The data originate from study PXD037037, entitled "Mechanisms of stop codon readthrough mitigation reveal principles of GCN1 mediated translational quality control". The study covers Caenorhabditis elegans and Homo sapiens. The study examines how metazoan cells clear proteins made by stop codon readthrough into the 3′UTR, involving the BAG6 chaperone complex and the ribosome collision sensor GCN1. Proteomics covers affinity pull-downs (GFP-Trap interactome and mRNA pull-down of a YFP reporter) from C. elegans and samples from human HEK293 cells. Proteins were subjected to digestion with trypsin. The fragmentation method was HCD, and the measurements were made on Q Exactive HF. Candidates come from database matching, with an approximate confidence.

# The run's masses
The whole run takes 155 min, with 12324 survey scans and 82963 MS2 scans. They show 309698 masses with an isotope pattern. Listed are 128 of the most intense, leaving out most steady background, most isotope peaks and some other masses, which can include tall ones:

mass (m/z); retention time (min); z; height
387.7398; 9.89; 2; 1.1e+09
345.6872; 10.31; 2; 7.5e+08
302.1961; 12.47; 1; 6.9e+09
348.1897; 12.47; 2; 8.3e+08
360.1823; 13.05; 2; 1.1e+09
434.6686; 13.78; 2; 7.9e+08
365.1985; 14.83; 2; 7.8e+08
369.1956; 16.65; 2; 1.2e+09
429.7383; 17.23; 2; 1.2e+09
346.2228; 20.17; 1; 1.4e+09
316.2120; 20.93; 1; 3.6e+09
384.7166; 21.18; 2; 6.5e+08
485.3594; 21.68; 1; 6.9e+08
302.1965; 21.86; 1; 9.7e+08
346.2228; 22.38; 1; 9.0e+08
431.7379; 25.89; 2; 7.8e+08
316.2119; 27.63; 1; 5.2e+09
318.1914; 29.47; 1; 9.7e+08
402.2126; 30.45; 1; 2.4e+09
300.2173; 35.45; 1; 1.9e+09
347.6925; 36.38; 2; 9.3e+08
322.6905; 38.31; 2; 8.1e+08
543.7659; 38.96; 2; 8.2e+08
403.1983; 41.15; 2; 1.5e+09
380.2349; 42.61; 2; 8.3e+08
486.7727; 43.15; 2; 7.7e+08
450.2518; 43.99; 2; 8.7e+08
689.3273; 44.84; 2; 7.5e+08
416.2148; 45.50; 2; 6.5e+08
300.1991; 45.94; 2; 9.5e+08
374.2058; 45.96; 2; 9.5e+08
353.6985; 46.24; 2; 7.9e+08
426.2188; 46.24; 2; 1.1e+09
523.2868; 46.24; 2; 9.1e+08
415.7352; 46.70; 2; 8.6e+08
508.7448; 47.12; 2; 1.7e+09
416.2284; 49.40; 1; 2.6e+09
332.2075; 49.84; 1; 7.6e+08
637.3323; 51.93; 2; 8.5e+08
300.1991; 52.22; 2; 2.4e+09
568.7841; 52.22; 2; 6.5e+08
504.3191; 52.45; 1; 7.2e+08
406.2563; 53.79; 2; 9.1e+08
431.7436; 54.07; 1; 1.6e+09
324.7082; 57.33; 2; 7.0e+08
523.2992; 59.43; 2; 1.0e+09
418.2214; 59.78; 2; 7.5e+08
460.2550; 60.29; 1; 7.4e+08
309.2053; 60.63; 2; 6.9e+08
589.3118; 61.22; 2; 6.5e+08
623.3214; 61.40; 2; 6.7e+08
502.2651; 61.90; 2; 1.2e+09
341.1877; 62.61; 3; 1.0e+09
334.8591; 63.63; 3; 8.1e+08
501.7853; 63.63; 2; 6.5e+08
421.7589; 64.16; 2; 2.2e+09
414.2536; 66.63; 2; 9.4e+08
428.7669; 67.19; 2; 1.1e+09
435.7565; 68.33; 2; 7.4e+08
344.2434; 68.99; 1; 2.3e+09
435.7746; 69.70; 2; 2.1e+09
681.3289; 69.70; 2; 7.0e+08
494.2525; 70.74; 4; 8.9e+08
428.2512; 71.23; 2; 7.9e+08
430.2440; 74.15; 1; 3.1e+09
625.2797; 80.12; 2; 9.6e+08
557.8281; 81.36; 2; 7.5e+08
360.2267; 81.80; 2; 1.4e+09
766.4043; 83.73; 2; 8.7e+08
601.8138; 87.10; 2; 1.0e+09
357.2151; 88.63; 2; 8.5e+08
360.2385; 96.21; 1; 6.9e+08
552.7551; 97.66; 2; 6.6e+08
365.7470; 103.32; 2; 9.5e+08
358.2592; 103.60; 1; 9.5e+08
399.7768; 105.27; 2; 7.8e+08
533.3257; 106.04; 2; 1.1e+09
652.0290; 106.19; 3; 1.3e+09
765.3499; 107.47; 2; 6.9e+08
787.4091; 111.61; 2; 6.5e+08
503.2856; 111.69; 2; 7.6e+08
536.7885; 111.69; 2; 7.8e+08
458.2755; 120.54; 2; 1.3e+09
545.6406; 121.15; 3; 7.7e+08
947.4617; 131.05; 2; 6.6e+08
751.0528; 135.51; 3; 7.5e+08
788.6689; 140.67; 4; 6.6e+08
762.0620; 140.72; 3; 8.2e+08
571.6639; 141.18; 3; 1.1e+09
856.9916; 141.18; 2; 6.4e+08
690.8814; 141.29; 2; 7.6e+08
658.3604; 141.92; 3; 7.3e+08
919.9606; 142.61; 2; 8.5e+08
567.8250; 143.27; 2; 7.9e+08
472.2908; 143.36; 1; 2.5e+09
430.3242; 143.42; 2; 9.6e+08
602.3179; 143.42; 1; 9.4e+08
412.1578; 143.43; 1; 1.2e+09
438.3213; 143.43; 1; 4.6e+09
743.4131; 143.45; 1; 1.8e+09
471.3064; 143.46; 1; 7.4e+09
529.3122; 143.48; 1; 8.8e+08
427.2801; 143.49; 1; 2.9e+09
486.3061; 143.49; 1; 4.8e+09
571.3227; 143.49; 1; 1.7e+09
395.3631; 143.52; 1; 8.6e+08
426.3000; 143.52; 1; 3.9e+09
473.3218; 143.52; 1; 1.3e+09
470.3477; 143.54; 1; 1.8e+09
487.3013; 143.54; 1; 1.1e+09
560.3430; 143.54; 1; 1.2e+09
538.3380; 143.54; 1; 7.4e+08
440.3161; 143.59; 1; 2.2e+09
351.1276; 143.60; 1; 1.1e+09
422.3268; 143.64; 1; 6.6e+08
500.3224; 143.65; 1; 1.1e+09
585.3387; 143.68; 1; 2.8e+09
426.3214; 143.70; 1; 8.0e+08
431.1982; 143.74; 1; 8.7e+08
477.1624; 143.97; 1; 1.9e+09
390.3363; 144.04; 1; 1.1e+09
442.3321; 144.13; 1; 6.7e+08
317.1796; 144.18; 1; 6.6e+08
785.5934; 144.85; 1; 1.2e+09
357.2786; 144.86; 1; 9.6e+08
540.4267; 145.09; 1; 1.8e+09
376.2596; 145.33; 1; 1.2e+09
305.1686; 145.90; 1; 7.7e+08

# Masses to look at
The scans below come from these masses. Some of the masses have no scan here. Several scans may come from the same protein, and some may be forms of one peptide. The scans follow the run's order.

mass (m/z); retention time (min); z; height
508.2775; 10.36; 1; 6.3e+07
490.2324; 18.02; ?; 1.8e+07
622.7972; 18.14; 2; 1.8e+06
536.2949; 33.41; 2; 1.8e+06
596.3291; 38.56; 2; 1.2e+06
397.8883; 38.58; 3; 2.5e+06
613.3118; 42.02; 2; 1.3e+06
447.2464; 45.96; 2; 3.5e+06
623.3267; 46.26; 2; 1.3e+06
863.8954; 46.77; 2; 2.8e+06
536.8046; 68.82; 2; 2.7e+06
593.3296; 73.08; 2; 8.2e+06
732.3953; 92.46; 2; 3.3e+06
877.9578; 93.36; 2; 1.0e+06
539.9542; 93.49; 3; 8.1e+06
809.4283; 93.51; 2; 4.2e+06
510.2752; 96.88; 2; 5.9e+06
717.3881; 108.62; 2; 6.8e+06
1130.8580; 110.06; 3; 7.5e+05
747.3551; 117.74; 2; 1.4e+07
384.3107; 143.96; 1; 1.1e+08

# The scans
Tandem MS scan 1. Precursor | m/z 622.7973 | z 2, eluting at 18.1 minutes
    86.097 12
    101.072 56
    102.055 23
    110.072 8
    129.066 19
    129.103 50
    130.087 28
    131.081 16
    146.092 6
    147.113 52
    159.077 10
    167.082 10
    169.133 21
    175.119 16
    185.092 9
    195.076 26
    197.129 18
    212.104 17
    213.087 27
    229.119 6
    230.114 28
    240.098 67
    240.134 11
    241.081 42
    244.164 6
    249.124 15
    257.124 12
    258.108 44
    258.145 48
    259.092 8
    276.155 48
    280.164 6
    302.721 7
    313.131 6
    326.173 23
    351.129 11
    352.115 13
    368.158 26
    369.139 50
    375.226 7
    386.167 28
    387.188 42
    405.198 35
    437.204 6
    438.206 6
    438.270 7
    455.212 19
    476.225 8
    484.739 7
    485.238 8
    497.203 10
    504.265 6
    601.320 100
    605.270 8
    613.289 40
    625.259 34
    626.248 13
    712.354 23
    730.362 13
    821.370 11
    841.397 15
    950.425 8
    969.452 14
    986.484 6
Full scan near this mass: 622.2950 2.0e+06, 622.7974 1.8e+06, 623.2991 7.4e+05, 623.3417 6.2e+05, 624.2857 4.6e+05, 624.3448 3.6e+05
Matched peaks: 147.113 [y1] | 276.155 [y2] | 405.198 [y3] | 504.265 [y4] | 601.320 [y5] | 730.362 [y6] | 986.484 [y8] | 258.108 [b2] | 386.167 [b3] | 129.103 [y1-H2O] | 130.087 [y1-NH3] | 258.145 [y2-H2O] | 387.188 [y3-H2O] | 712.354 [y6-H2O] | 841.397 [y7-NH3] | 969.452 [y8-NH3] | 484.739 [y8-H2O^2] | 240.098 [b2-H2O] | 241.081 [b2-NH3] | 368.158 [b3-H2O] | 369.139 [b3-NH3] | 497.203 [b4-NH3] | 625.259 [b5-H2O] | 626.248 [b5-NH3] | 950.425 [b8-H2O] | 101.072 [a1] | 230.114 [a2] | 613.289 [precursor-H2O^2] | 169.133 [int(PV-CO)] | 197.129 [int(PV)] | 229.119 [int(VE)] | 257.124 [int(QQ)] | 259.092 [int(EE)] | 326.173 [int(EPV)] | 455.212 [int(EPVE)] | 102.055 [immonium E] | 485.238 [y8-H2O^2 13C]
Sequence: QEQQEPVEEK via the M+1 peak
Conf.: 99%
Protein: PEST proteolytic signal-containing nuclear protein (CELE_Y69A2AR.28, Q95XH0)

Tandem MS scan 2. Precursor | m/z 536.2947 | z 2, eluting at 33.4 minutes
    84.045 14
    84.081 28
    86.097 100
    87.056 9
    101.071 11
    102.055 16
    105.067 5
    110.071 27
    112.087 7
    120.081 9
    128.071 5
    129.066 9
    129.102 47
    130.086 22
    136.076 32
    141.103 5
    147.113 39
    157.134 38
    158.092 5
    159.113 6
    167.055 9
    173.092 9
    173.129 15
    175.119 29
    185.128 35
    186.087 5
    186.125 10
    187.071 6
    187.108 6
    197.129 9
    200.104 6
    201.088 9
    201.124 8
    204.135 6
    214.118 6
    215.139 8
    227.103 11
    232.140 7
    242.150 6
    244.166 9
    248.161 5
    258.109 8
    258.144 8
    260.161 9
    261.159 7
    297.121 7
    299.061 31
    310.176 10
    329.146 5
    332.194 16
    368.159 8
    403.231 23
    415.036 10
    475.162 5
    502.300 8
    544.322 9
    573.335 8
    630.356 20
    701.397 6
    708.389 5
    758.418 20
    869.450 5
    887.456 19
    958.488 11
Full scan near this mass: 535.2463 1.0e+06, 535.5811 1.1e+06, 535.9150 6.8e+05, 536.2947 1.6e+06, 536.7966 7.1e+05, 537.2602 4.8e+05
Matched peaks: 147.113 [y1] | 332.194 [y4] | 403.231 [y5] | 502.300 [y6] | 573.335 [y7] | 630.356 [y8] | 701.397 [y9] | 758.418 [y10] | 887.456 [y11] | 958.488 [y12] | 185.128 [b2] | 129.102 [y1-H2O] | 130.086 [y1-NH3] | 201.124 [y2-NH3] | 258.144 [y3-NH3] | 869.450 [y11-H2O] | 157.134 [a2] | 101.071 [int(GA-CO)] | 129.066 [int(GA)] | 173.092 [int(AE-CO)] | 186.087 [int(GAG)] | 187.071 [int(EG)] | 200.104 [int(AGA)] | 201.088 [int(AE)] | 242.150 [int(AVA)] | 258.109 [int(AEG)] | 329.146 [int(AEGA)] | 84.045 [immonium E-H2O] | 84.081 [immonium K-NH3] | 86.097 [immonium L/I] | 102.055 [immonium E]
Sequence: IAEGAGAVAGGAK
Conf.: 99%
Protein: Dauer Up-Regulated (dur-1, H9G2U2)

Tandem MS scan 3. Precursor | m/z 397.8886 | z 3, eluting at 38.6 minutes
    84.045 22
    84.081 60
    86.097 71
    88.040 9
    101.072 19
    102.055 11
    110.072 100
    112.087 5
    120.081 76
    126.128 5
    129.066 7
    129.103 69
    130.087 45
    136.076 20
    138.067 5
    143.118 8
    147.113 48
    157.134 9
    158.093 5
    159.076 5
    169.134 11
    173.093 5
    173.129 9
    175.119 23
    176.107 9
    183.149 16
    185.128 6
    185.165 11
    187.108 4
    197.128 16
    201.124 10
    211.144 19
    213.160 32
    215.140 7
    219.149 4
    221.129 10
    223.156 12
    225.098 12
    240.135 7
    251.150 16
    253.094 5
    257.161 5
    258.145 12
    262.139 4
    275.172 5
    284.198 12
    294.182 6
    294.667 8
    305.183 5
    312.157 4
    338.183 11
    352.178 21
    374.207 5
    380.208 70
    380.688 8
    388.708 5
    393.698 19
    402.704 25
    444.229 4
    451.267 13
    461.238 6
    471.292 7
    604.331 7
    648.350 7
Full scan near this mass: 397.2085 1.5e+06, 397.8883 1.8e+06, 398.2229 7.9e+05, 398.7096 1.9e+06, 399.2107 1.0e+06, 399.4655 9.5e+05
Matched peaks: 147.113 [y1] | 275.172 [y2] | 604.331 [y5] | 225.098 [b2] | 338.183 [b3] | 451.267 [b4] | 294.667 [b5^2] | 352.178 [b6^2] | 402.704 [b7^2] | 129.103 [y1-H2O] | 130.087 [y1-NH3] | 257.161 [y2-H2O] | 258.145 [y2-NH3] | 471.292 [y4-H2O] | 393.698 [b7-H2O^2] | 84.045 [immonium Q-NH3] | 84.081 [immonium K-NH3] | 86.097 [immonium L/I] | 88.040 [immonium D] | 101.072 [immonium Q] | 110.072 [immonium H]
Sequence: HSLLHDTLQK
Conf.: 99%
Protein: Dauer abnormal formation protein 25 (daf-25, Q9N3Q8)

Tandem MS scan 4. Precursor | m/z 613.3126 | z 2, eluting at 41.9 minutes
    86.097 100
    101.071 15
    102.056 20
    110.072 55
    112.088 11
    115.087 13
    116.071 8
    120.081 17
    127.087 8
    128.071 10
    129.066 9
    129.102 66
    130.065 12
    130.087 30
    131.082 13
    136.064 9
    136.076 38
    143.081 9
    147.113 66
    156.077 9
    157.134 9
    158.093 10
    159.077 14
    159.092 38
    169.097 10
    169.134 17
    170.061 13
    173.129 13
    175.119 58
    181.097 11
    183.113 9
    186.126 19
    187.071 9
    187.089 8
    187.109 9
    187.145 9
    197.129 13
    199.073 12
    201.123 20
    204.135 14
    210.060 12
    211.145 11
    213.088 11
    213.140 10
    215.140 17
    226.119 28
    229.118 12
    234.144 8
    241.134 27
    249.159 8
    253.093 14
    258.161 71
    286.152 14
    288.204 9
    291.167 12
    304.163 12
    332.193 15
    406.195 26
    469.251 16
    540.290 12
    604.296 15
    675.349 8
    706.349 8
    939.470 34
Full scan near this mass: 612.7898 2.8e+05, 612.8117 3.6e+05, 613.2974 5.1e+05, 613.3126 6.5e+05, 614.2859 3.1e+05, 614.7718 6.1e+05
Matched peaks: 147.113 [y1] | 204.135 [y2] | 332.193 [y4] | 469.251 [y5] | 540.290 [y6] | 939.470 [y10] | 286.152 [b2] | 129.102 [y1-H2O] | 130.087 [y1-NH3] | 187.109 [y2-NH3] | 258.161 [a2] | 604.296 [precursor-NH3^2] | 102.056 [immonium E] | 110.072 [immonium H] | 159.092 [immonium W]
Sequence: WVGENVAHGAGK via the M+1 peak
Conf.: 99%
Protein: Dauer Up-Regulated (dur-1, H9G2U2)

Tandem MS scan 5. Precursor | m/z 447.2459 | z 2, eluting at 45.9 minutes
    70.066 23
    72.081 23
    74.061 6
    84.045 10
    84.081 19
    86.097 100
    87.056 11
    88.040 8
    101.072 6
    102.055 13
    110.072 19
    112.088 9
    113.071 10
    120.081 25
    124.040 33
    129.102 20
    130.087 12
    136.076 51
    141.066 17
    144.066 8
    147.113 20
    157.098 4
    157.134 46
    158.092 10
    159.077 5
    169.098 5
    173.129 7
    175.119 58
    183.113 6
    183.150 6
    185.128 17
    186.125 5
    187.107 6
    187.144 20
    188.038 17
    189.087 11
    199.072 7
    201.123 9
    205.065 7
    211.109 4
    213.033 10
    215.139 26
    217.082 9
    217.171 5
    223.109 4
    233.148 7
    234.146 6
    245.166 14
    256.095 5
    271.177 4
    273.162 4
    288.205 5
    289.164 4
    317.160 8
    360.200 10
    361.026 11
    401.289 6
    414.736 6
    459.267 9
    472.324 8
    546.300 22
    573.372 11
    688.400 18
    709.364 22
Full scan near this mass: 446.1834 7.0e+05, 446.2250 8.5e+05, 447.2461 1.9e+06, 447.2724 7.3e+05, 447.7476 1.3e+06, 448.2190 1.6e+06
Matched peaks: 175.119 [y1] | 289.164 [y2] | 360.200 [y3] | 459.267 [y4] | 546.300 [y5] | 709.364 [y6] | 185.128 [b2] | 158.092 [y1-NH3] | 157.134 [a2] | 169.098 [int(SV-H2O)] | 187.107 [int(SV)] | 72.081 [immonium V] | 86.097 [immonium L/I] | 87.056 [immonium N] | 112.088 [immonium R-NH3] | 136.076 [immonium Y]
Sequence: ALYSVANR
Conf.: 99%
Protein: Peroxisomal membrane protein PEX14 (prx-14, Q93930)

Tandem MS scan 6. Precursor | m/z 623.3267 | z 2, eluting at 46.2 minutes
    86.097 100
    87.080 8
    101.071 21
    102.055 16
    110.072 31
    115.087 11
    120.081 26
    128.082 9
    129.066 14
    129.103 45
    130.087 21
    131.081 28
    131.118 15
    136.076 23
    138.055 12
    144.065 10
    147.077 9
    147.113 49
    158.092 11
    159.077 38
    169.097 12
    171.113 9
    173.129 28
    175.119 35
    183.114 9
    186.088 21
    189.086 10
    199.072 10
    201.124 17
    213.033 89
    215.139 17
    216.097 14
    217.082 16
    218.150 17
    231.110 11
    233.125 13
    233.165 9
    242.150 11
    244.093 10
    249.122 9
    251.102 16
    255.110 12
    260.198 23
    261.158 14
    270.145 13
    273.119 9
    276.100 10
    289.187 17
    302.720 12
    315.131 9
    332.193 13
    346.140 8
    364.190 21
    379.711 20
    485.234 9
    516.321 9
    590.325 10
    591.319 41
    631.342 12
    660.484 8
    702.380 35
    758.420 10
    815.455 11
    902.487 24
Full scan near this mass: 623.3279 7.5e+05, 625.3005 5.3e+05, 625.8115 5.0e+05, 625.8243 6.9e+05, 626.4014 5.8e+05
Matched peaks: 147.113 [y1] | 218.150 [y2] | 289.187 [y3] | 516.321 [y6] | 631.342 [y7] | 702.380 [y8] | 815.455 [y9] | 902.487 [y10] | 159.077 [b2] | 216.097 [b3] | 129.103 [y1-H2O] | 130.087 [y1-NH3] | 201.124 [y2-NH3] | 131.081 [a2] | 242.150 [int(AVA)] | 244.093 [int(ADG)] | 255.110 [int(GQS-H2O)] | 273.119 [int(GQS)] | 315.131 [int(ADGA)] | 86.097 [immonium L/I] | 101.071 [immonium Q]
Sequence: SAGQSIADGAVAAK
Conf.: 99%
Protein: Dauer Up-Regulated (dur-1, H9G2U2)

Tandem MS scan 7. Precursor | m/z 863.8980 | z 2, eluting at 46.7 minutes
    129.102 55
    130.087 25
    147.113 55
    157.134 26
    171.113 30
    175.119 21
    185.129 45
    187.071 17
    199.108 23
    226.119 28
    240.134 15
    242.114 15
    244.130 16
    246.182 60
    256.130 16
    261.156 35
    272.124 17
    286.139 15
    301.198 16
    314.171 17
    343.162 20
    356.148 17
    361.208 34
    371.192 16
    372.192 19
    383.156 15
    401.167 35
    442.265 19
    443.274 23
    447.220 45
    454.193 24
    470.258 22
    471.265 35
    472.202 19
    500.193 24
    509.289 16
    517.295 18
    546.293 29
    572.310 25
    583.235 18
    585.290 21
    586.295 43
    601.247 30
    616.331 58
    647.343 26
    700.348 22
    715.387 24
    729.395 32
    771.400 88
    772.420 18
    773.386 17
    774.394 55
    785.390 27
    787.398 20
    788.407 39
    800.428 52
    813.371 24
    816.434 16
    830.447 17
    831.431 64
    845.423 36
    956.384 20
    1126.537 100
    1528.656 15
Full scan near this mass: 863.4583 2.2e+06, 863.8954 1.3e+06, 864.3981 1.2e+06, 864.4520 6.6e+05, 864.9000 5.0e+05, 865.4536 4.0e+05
Matched peaks: 147.113 [y1] | 261.156 [y2] | 447.220 [y4] | 546.293 [y5] | 771.400 [y7] | 1126.537 [y10] | 813.371 [y15^2] | 199.108 [b2] | 256.130 [b3] | 343.162 [b4] | 472.202 [b5] | 601.247 [b6] | 956.384 [b9] | 129.102 [y1-H2O] | 130.087 [y1-NH3] | 244.130 [y2-NH3] | 372.192 [y3-H2O] | 454.193 [b5-H2O] | 583.235 [b6-H2O] | 171.113 [a2] | 242.114 [int(PGS)] | 286.139 [int(VGE)] | 356.148 [int(EEP)]
Sequence: TPGSEEPEEPQVGENK
Conf.: 99%
Protein: PEST proteolytic signal-containing nuclear protein (CELE_Y69A2AR.28, Q95XH0)

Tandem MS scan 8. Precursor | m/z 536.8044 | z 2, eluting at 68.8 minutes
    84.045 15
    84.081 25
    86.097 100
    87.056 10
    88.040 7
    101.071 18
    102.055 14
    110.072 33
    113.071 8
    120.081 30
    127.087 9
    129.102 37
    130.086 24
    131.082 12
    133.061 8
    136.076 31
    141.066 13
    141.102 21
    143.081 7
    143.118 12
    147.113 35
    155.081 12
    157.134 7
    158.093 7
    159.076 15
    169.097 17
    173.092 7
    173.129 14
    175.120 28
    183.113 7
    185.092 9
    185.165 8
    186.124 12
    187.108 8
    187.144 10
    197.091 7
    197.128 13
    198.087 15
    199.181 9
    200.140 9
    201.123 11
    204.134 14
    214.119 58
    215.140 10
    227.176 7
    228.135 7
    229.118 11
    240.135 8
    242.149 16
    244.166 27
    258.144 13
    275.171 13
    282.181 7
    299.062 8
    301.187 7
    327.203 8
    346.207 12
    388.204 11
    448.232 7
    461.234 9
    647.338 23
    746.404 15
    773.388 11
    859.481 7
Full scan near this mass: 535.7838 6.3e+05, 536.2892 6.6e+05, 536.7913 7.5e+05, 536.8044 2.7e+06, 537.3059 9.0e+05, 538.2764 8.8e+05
Matched peaks: 147.113 [y1] | 204.134 [y2] | 275.171 [y3] | 346.207 [y4] | 461.234 [y5] | 647.338 [y7] | 746.404 [y8] | 859.481 [y9] | 214.119 [b2] | 327.203 [b3] | 129.102 [y1-H2O] | 130.086 [y1-NH3] | 187.108 [y2-NH3] | 258.144 [y3-NH3] | 197.091 [b2-NH3] | 186.124 [a2] | 84.081 [immonium K-NH3] | 86.097 [immonium L/I] | 87.056 [immonium N] | 88.040 [immonium D]
Sequence: VNIVSVDAAGK
Conf.: 99%
Protein: Dauer Up-Regulated (dur-1, H9G2U2)

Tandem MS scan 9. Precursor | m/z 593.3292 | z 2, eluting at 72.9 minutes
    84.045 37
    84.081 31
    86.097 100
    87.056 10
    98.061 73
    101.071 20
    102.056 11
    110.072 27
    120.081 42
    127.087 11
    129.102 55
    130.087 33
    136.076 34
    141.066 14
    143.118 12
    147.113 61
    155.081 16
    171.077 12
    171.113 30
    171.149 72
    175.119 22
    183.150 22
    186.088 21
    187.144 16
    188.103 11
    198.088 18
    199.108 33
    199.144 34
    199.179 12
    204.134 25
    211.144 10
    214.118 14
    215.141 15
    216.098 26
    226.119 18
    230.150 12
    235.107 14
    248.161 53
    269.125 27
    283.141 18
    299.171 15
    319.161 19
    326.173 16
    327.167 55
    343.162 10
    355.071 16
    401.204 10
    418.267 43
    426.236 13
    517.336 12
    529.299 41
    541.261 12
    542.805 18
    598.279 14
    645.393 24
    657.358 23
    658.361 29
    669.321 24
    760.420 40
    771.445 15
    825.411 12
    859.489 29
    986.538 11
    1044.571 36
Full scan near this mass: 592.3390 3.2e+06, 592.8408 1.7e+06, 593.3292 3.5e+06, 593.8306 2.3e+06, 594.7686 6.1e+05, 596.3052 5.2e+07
Matched peaks: no ion series assigned
Sequence: none found

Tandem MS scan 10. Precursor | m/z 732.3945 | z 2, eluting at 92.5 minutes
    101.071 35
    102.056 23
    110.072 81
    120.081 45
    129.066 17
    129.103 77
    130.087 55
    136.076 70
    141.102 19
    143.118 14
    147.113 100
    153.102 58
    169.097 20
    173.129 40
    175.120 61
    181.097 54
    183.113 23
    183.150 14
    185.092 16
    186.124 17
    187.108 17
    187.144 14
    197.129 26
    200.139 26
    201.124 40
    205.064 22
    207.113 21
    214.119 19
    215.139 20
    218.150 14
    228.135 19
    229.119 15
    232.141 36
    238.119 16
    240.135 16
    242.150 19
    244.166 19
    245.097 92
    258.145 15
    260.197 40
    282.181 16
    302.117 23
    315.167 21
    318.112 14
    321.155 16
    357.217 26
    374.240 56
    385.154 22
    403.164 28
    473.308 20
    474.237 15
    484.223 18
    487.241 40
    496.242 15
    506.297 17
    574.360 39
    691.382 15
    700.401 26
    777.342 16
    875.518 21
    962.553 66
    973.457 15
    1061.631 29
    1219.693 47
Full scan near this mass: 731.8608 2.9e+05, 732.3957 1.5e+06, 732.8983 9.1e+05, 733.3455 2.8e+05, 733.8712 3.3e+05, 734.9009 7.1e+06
Matched peaks: no ion series assigned
Sequence: unknown

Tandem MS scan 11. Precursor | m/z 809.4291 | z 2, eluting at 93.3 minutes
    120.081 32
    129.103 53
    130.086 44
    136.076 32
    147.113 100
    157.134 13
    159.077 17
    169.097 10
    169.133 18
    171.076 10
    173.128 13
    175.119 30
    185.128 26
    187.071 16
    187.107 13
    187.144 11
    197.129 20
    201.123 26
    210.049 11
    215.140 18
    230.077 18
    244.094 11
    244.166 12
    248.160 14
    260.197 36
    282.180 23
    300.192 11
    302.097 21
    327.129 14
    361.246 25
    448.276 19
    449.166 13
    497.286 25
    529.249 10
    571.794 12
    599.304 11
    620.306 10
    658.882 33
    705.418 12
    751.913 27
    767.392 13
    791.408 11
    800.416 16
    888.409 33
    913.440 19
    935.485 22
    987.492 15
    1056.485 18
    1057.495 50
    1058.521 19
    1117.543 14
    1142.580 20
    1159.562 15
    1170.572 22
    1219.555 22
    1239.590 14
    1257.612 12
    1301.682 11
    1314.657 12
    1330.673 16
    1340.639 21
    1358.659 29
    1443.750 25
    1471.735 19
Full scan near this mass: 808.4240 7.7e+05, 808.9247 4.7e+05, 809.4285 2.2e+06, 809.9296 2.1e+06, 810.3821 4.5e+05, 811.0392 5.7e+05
Matched peaks: 147.113 [y1] | 260.197 [y2] | 361.246 [y3] | 448.276 [y4] | 705.418 [y7] | 658.882 [y12^2] | 751.913 [y14^2] | 187.071 [b2] | 302.097 [b3] | 913.440 [b8] | 1057.495 [b10] | 529.249 [b10^2] | 1170.572 [b11] | 1257.612 [b12] | 1358.659 [b13] | 1471.735 [b14] | 129.103 [y1-H2O] | 130.086 [y1-NH3] | 1239.590 [b12-H2O] | 620.306 [b12-H2O^2] | 1340.639 [b13-H2O] | 159.077 [a2] | 1142.580 [a11] | 1443.750 [a14] | 800.416 [precursor-H2O^2] | 173.128 [int(IS-CO)] | 187.144 [int(TI-CO)] | 197.129 [int(TI-H2O)] | 201.123 [int(IS)] | 215.140 [int(TI)]
Sequence: DADLNRVESGISTIK
Conf.: 99%
Protein: Peroxisomal membrane protein PEX14 (prx-14, Q93930)
Looks chimeric with: VSLVYGQMNEPPGAR (2+), giving 175.119 [y1] | 187.107 [b2] | 300.192 [b3] | 497.286 [y5] | 1056.485 [y10] | 1219.555 [y11]

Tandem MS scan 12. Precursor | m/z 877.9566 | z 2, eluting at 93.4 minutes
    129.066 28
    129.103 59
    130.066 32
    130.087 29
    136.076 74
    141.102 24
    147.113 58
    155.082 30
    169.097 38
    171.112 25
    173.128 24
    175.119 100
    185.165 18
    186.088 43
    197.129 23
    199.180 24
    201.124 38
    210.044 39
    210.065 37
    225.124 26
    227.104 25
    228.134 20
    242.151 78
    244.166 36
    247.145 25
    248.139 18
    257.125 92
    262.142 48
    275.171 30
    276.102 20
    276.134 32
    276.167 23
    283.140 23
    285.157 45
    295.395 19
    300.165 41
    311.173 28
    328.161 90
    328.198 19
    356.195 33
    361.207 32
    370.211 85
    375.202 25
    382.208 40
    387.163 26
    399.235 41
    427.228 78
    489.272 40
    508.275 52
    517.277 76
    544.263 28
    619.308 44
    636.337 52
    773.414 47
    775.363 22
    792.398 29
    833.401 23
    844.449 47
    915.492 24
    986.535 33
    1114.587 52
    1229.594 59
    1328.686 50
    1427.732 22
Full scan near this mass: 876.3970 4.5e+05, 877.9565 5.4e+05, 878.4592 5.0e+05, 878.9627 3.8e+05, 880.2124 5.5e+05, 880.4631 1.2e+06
Matched peaks: 147.113 [y1] | 275.171 [y3] | 489.272 [y5] | 773.414 [y9] | 844.449 [y10] | 915.492 [y11] | 986.535 [y12] | 1114.587 [y14] | 1229.594 [y15] | 1328.686 [y16] | 1427.732 [y17] | 257.125 [b4] | 328.161 [b5] | 427.228 [b6] | 129.103 [y1-H2O] | 130.087 [y1-NH3] | 201.124 [y2-NH3] | 300.165 [a5] | 399.235 [a6] | 186.088 [int(AGG)] | 228.134 [int(GAV)] | 285.157 [int(GGAV)]
Sequence: AAGGAVVDGAAAAGGAVVDGAK
Conf.: 99%
Protein: Dauer Up-Regulated (dur-1, H9G2U2)

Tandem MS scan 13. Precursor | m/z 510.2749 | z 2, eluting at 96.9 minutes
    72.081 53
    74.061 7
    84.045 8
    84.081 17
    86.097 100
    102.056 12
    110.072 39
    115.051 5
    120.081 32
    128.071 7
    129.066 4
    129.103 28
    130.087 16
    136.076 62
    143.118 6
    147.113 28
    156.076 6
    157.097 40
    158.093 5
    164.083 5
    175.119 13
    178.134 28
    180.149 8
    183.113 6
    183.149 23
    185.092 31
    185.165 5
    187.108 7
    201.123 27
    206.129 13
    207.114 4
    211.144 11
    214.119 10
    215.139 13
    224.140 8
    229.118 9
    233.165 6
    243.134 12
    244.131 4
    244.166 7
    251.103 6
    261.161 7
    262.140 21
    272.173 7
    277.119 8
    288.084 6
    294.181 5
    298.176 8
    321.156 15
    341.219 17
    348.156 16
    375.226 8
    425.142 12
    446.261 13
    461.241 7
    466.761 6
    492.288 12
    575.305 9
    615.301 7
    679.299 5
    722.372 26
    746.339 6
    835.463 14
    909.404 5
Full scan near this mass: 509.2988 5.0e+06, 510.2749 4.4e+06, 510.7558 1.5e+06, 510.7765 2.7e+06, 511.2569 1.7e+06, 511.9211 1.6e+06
Matched peaks: 147.113 [y1] | 262.140 [y2] | 375.226 [y3] | 446.261 [y4] | 575.305 [y5] | 722.372 [y6] | 835.463 [y7] | 466.761 [y8^2] | 185.092 [b2] | 298.176 [b3] | 129.103 [y1-H2O] | 130.087 [y1-NH3] | 244.131 [y2-H2O] | 157.097 [a2] | 348.156 [int(FEA)] | 461.241 [int(LFEA)] | 84.045 [immonium E-H2O] | 84.081 [immonium K-NH3] | 86.097 [immonium L/I] | 102.056 [immonium E] | 120.081 [immonium F]
Sequence: SPLFEAIDK
Conf.: 99%
Protein: Dauer abnormal formation protein 25 (daf-25, Q9N3Q8)

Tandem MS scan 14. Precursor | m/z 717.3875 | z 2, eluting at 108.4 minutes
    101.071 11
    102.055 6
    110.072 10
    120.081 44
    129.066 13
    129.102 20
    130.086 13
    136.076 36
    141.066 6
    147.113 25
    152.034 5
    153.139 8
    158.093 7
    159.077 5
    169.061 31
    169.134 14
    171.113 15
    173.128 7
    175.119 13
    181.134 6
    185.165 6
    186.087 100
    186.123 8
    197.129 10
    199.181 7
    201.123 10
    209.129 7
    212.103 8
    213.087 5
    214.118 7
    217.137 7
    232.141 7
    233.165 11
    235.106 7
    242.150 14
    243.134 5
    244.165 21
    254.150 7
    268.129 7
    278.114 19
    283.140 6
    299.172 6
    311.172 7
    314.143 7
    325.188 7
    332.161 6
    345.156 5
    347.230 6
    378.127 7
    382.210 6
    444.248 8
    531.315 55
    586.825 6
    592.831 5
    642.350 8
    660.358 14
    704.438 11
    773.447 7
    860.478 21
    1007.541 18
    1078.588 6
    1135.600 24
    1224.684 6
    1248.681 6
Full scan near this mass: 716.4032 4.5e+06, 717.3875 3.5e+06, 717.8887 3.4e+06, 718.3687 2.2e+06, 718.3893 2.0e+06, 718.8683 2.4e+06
Matched peaks: 147.113 [y1] | 347.230 [y3] | 531.315 [y5] | 660.358 [y6] | 773.447 [y7] | 860.478 [y8] | 1007.541 [y9] | 1078.588 [y10] | 1135.600 [y11] | 1248.681 [y12] | 186.087 [b2] | 299.172 [b3] | 129.102 [y1-H2O] | 130.086 [y1-NH3] | 642.350 [y6-H2O] | 169.061 [b2-NH3] | 158.093 [a2] | 129.066 [int(GA)] | 171.113 [int(IG)] | 173.128 [int(SI-CO)] | 201.123 [int(SI)] | 235.106 [int(FS)] | 242.150 [int(QI)] | 243.134 [int(IE)] | 101.071 [immonium Q] | 102.055 [immonium E] | 120.081 [immonium F]
Sequence: GQIGAFSIEPSTVK
Conf.: 99%
Protein: EGF-like domain-containing protein (C09F9.2, O62055)

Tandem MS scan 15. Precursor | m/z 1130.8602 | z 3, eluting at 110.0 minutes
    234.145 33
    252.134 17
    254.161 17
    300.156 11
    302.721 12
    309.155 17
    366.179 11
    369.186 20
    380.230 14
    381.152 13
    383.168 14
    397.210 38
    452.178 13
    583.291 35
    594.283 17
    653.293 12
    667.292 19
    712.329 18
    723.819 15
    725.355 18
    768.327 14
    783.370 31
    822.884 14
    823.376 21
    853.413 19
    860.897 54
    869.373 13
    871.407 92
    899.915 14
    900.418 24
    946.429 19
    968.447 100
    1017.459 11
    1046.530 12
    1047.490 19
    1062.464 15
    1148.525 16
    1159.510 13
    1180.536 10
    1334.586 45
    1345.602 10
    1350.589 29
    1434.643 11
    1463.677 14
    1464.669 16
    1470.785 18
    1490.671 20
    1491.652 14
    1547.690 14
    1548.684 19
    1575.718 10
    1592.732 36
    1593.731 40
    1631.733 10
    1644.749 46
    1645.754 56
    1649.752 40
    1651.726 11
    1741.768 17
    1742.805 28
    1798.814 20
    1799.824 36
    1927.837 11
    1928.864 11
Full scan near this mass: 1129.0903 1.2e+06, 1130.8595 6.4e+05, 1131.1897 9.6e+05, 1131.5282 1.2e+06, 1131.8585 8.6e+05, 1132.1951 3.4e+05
Matched peaks: 234.145 [y2] | 397.210 [y3] | 583.291 [y4] | 712.329 [y5] | 783.370 [y6] | 946.429 [y7] | 1047.490 [y8] | 1148.525 [y9] | 1334.586 [y11] | 1490.671 [y13] | 1547.690 [y14] | 1644.749 [y15] | 822.884 [y15^2] | 871.407 [y16^2] | 1798.814 [y17] | 899.915 [y17^2] | 1927.837 [y18] | 725.355 [b8] | 853.413 [b10] | 968.447 [b11] | 1350.589 [b15] | 1463.677 [b16] | 1592.732 [b17] | 1649.752 [b18] | 1464.669 [y29-NH3^2] | 667.292 [b15-NH3^2] | 1575.718 [b17-NH3] | 1631.733 [b18-H2O] | 252.134 [int(GPP)] | 300.156 [int(IEG)] | 309.155 [int(GPPG)] | 381.152 [int(HGAD)] | 383.168 [int(PNGN)] | 900.418 [y17^2 13C] | 1548.684 [y14 13C] | 1593.731 [b17 13C] | 1645.754 [y15 13C] | 1799.824 [y17 13C]
Sequence: VTSASAAHGADPNGNIEGPPGGVGETTYAEWYSK
Conf.: 99%
Protein: EGF-like domain-containing protein (C09F9.2, O62055)

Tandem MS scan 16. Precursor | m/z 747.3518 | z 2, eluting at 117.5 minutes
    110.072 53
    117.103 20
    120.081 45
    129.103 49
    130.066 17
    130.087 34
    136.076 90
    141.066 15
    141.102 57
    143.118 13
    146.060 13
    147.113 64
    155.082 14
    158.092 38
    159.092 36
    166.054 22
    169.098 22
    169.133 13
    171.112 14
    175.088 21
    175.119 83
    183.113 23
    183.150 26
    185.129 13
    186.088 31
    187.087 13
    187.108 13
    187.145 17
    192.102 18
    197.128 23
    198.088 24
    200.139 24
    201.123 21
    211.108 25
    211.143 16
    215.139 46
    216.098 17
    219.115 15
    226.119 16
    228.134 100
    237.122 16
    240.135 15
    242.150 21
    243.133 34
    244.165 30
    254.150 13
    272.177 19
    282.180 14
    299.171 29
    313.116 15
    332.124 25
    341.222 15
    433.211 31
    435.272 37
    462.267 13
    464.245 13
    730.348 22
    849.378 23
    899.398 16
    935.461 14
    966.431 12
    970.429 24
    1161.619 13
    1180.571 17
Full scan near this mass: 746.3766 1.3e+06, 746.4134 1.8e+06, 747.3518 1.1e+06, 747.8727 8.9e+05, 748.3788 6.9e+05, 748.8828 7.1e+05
Matched peaks: no ion series assigned
Sequence: unassigned

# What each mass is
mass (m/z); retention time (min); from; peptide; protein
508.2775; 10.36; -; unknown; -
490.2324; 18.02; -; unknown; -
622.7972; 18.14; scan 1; QEQQEPVEEK via the M+1 peak; PEST proteolytic signal-containing nuclear protein (Q95XH0)
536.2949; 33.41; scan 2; IAEGAGAVAGGAK; dur-1
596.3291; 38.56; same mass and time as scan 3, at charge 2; HSLLHDTLQK; daf-25
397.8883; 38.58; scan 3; HSLLHDTLQK; daf-25
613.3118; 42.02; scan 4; WVGENVAHGAGK via the M+1 peak; dur-1
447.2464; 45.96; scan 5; ALYSVANR; prx-14
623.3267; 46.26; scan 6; SAGQSIADGAVAAK; dur-1
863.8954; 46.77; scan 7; TPGSEEPEEPQVGENK; PEST proteolytic signal-containing nuclear protein (Q95XH0)
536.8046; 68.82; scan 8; VNIVSVDAAGK; dur-1
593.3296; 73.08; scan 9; unknown; -
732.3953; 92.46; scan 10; unknown; -
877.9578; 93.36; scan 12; AAGGAVVDGAAAAGGAVVDGAK; dur-1
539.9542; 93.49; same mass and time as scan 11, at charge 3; DADLNRVESGISTIK; prx-14
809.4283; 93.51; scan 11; DADLNRVESGISTIK; prx-14
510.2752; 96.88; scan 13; SPLFEAIDK; daf-25
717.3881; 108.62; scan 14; GQIGAFSIEPSTVK; C09F9.2
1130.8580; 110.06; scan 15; VTSASAAHGADPNGNIEGPPGGVGETTYAEWYSK; C09F9.2
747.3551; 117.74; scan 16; unknown; -
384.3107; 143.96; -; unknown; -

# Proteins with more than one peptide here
- Scans 1 and 7: 2 peptides of PEST proteolytic signal-containing nuclear protein (CELE_Y69A2AR.28, Q95XH0). These scans cover residues 10-35 of its 108 residues.
- Scans 2, 4, 6, 8 and 12: 5 peptides of Dauer Up-Regulated (dur-1, H9G2U2). These scans cover residues 299-309, 484-495, 626-639, 704-716 and 768-789 of its 821 residues.
- Scans 3 and 13: 2 peptides of Dauer abnormal formation protein 25 (daf-25, Q9N3Q8). These scans cover residues 10-18 and 279-288 of its 388 residues.
- Scans 5 and 11: 2 peptides of Peroxisomal membrane protein PEX14 (prx-14, Q93930). These scans cover residues 165-187 of its 258 residues.
- Scans 14 and 15: 2 peptides of EGF-like domain-containing protein (C09F9.2, O62055). These scans cover residues 1432-1445 and 1545-1578 of its 1642 residues.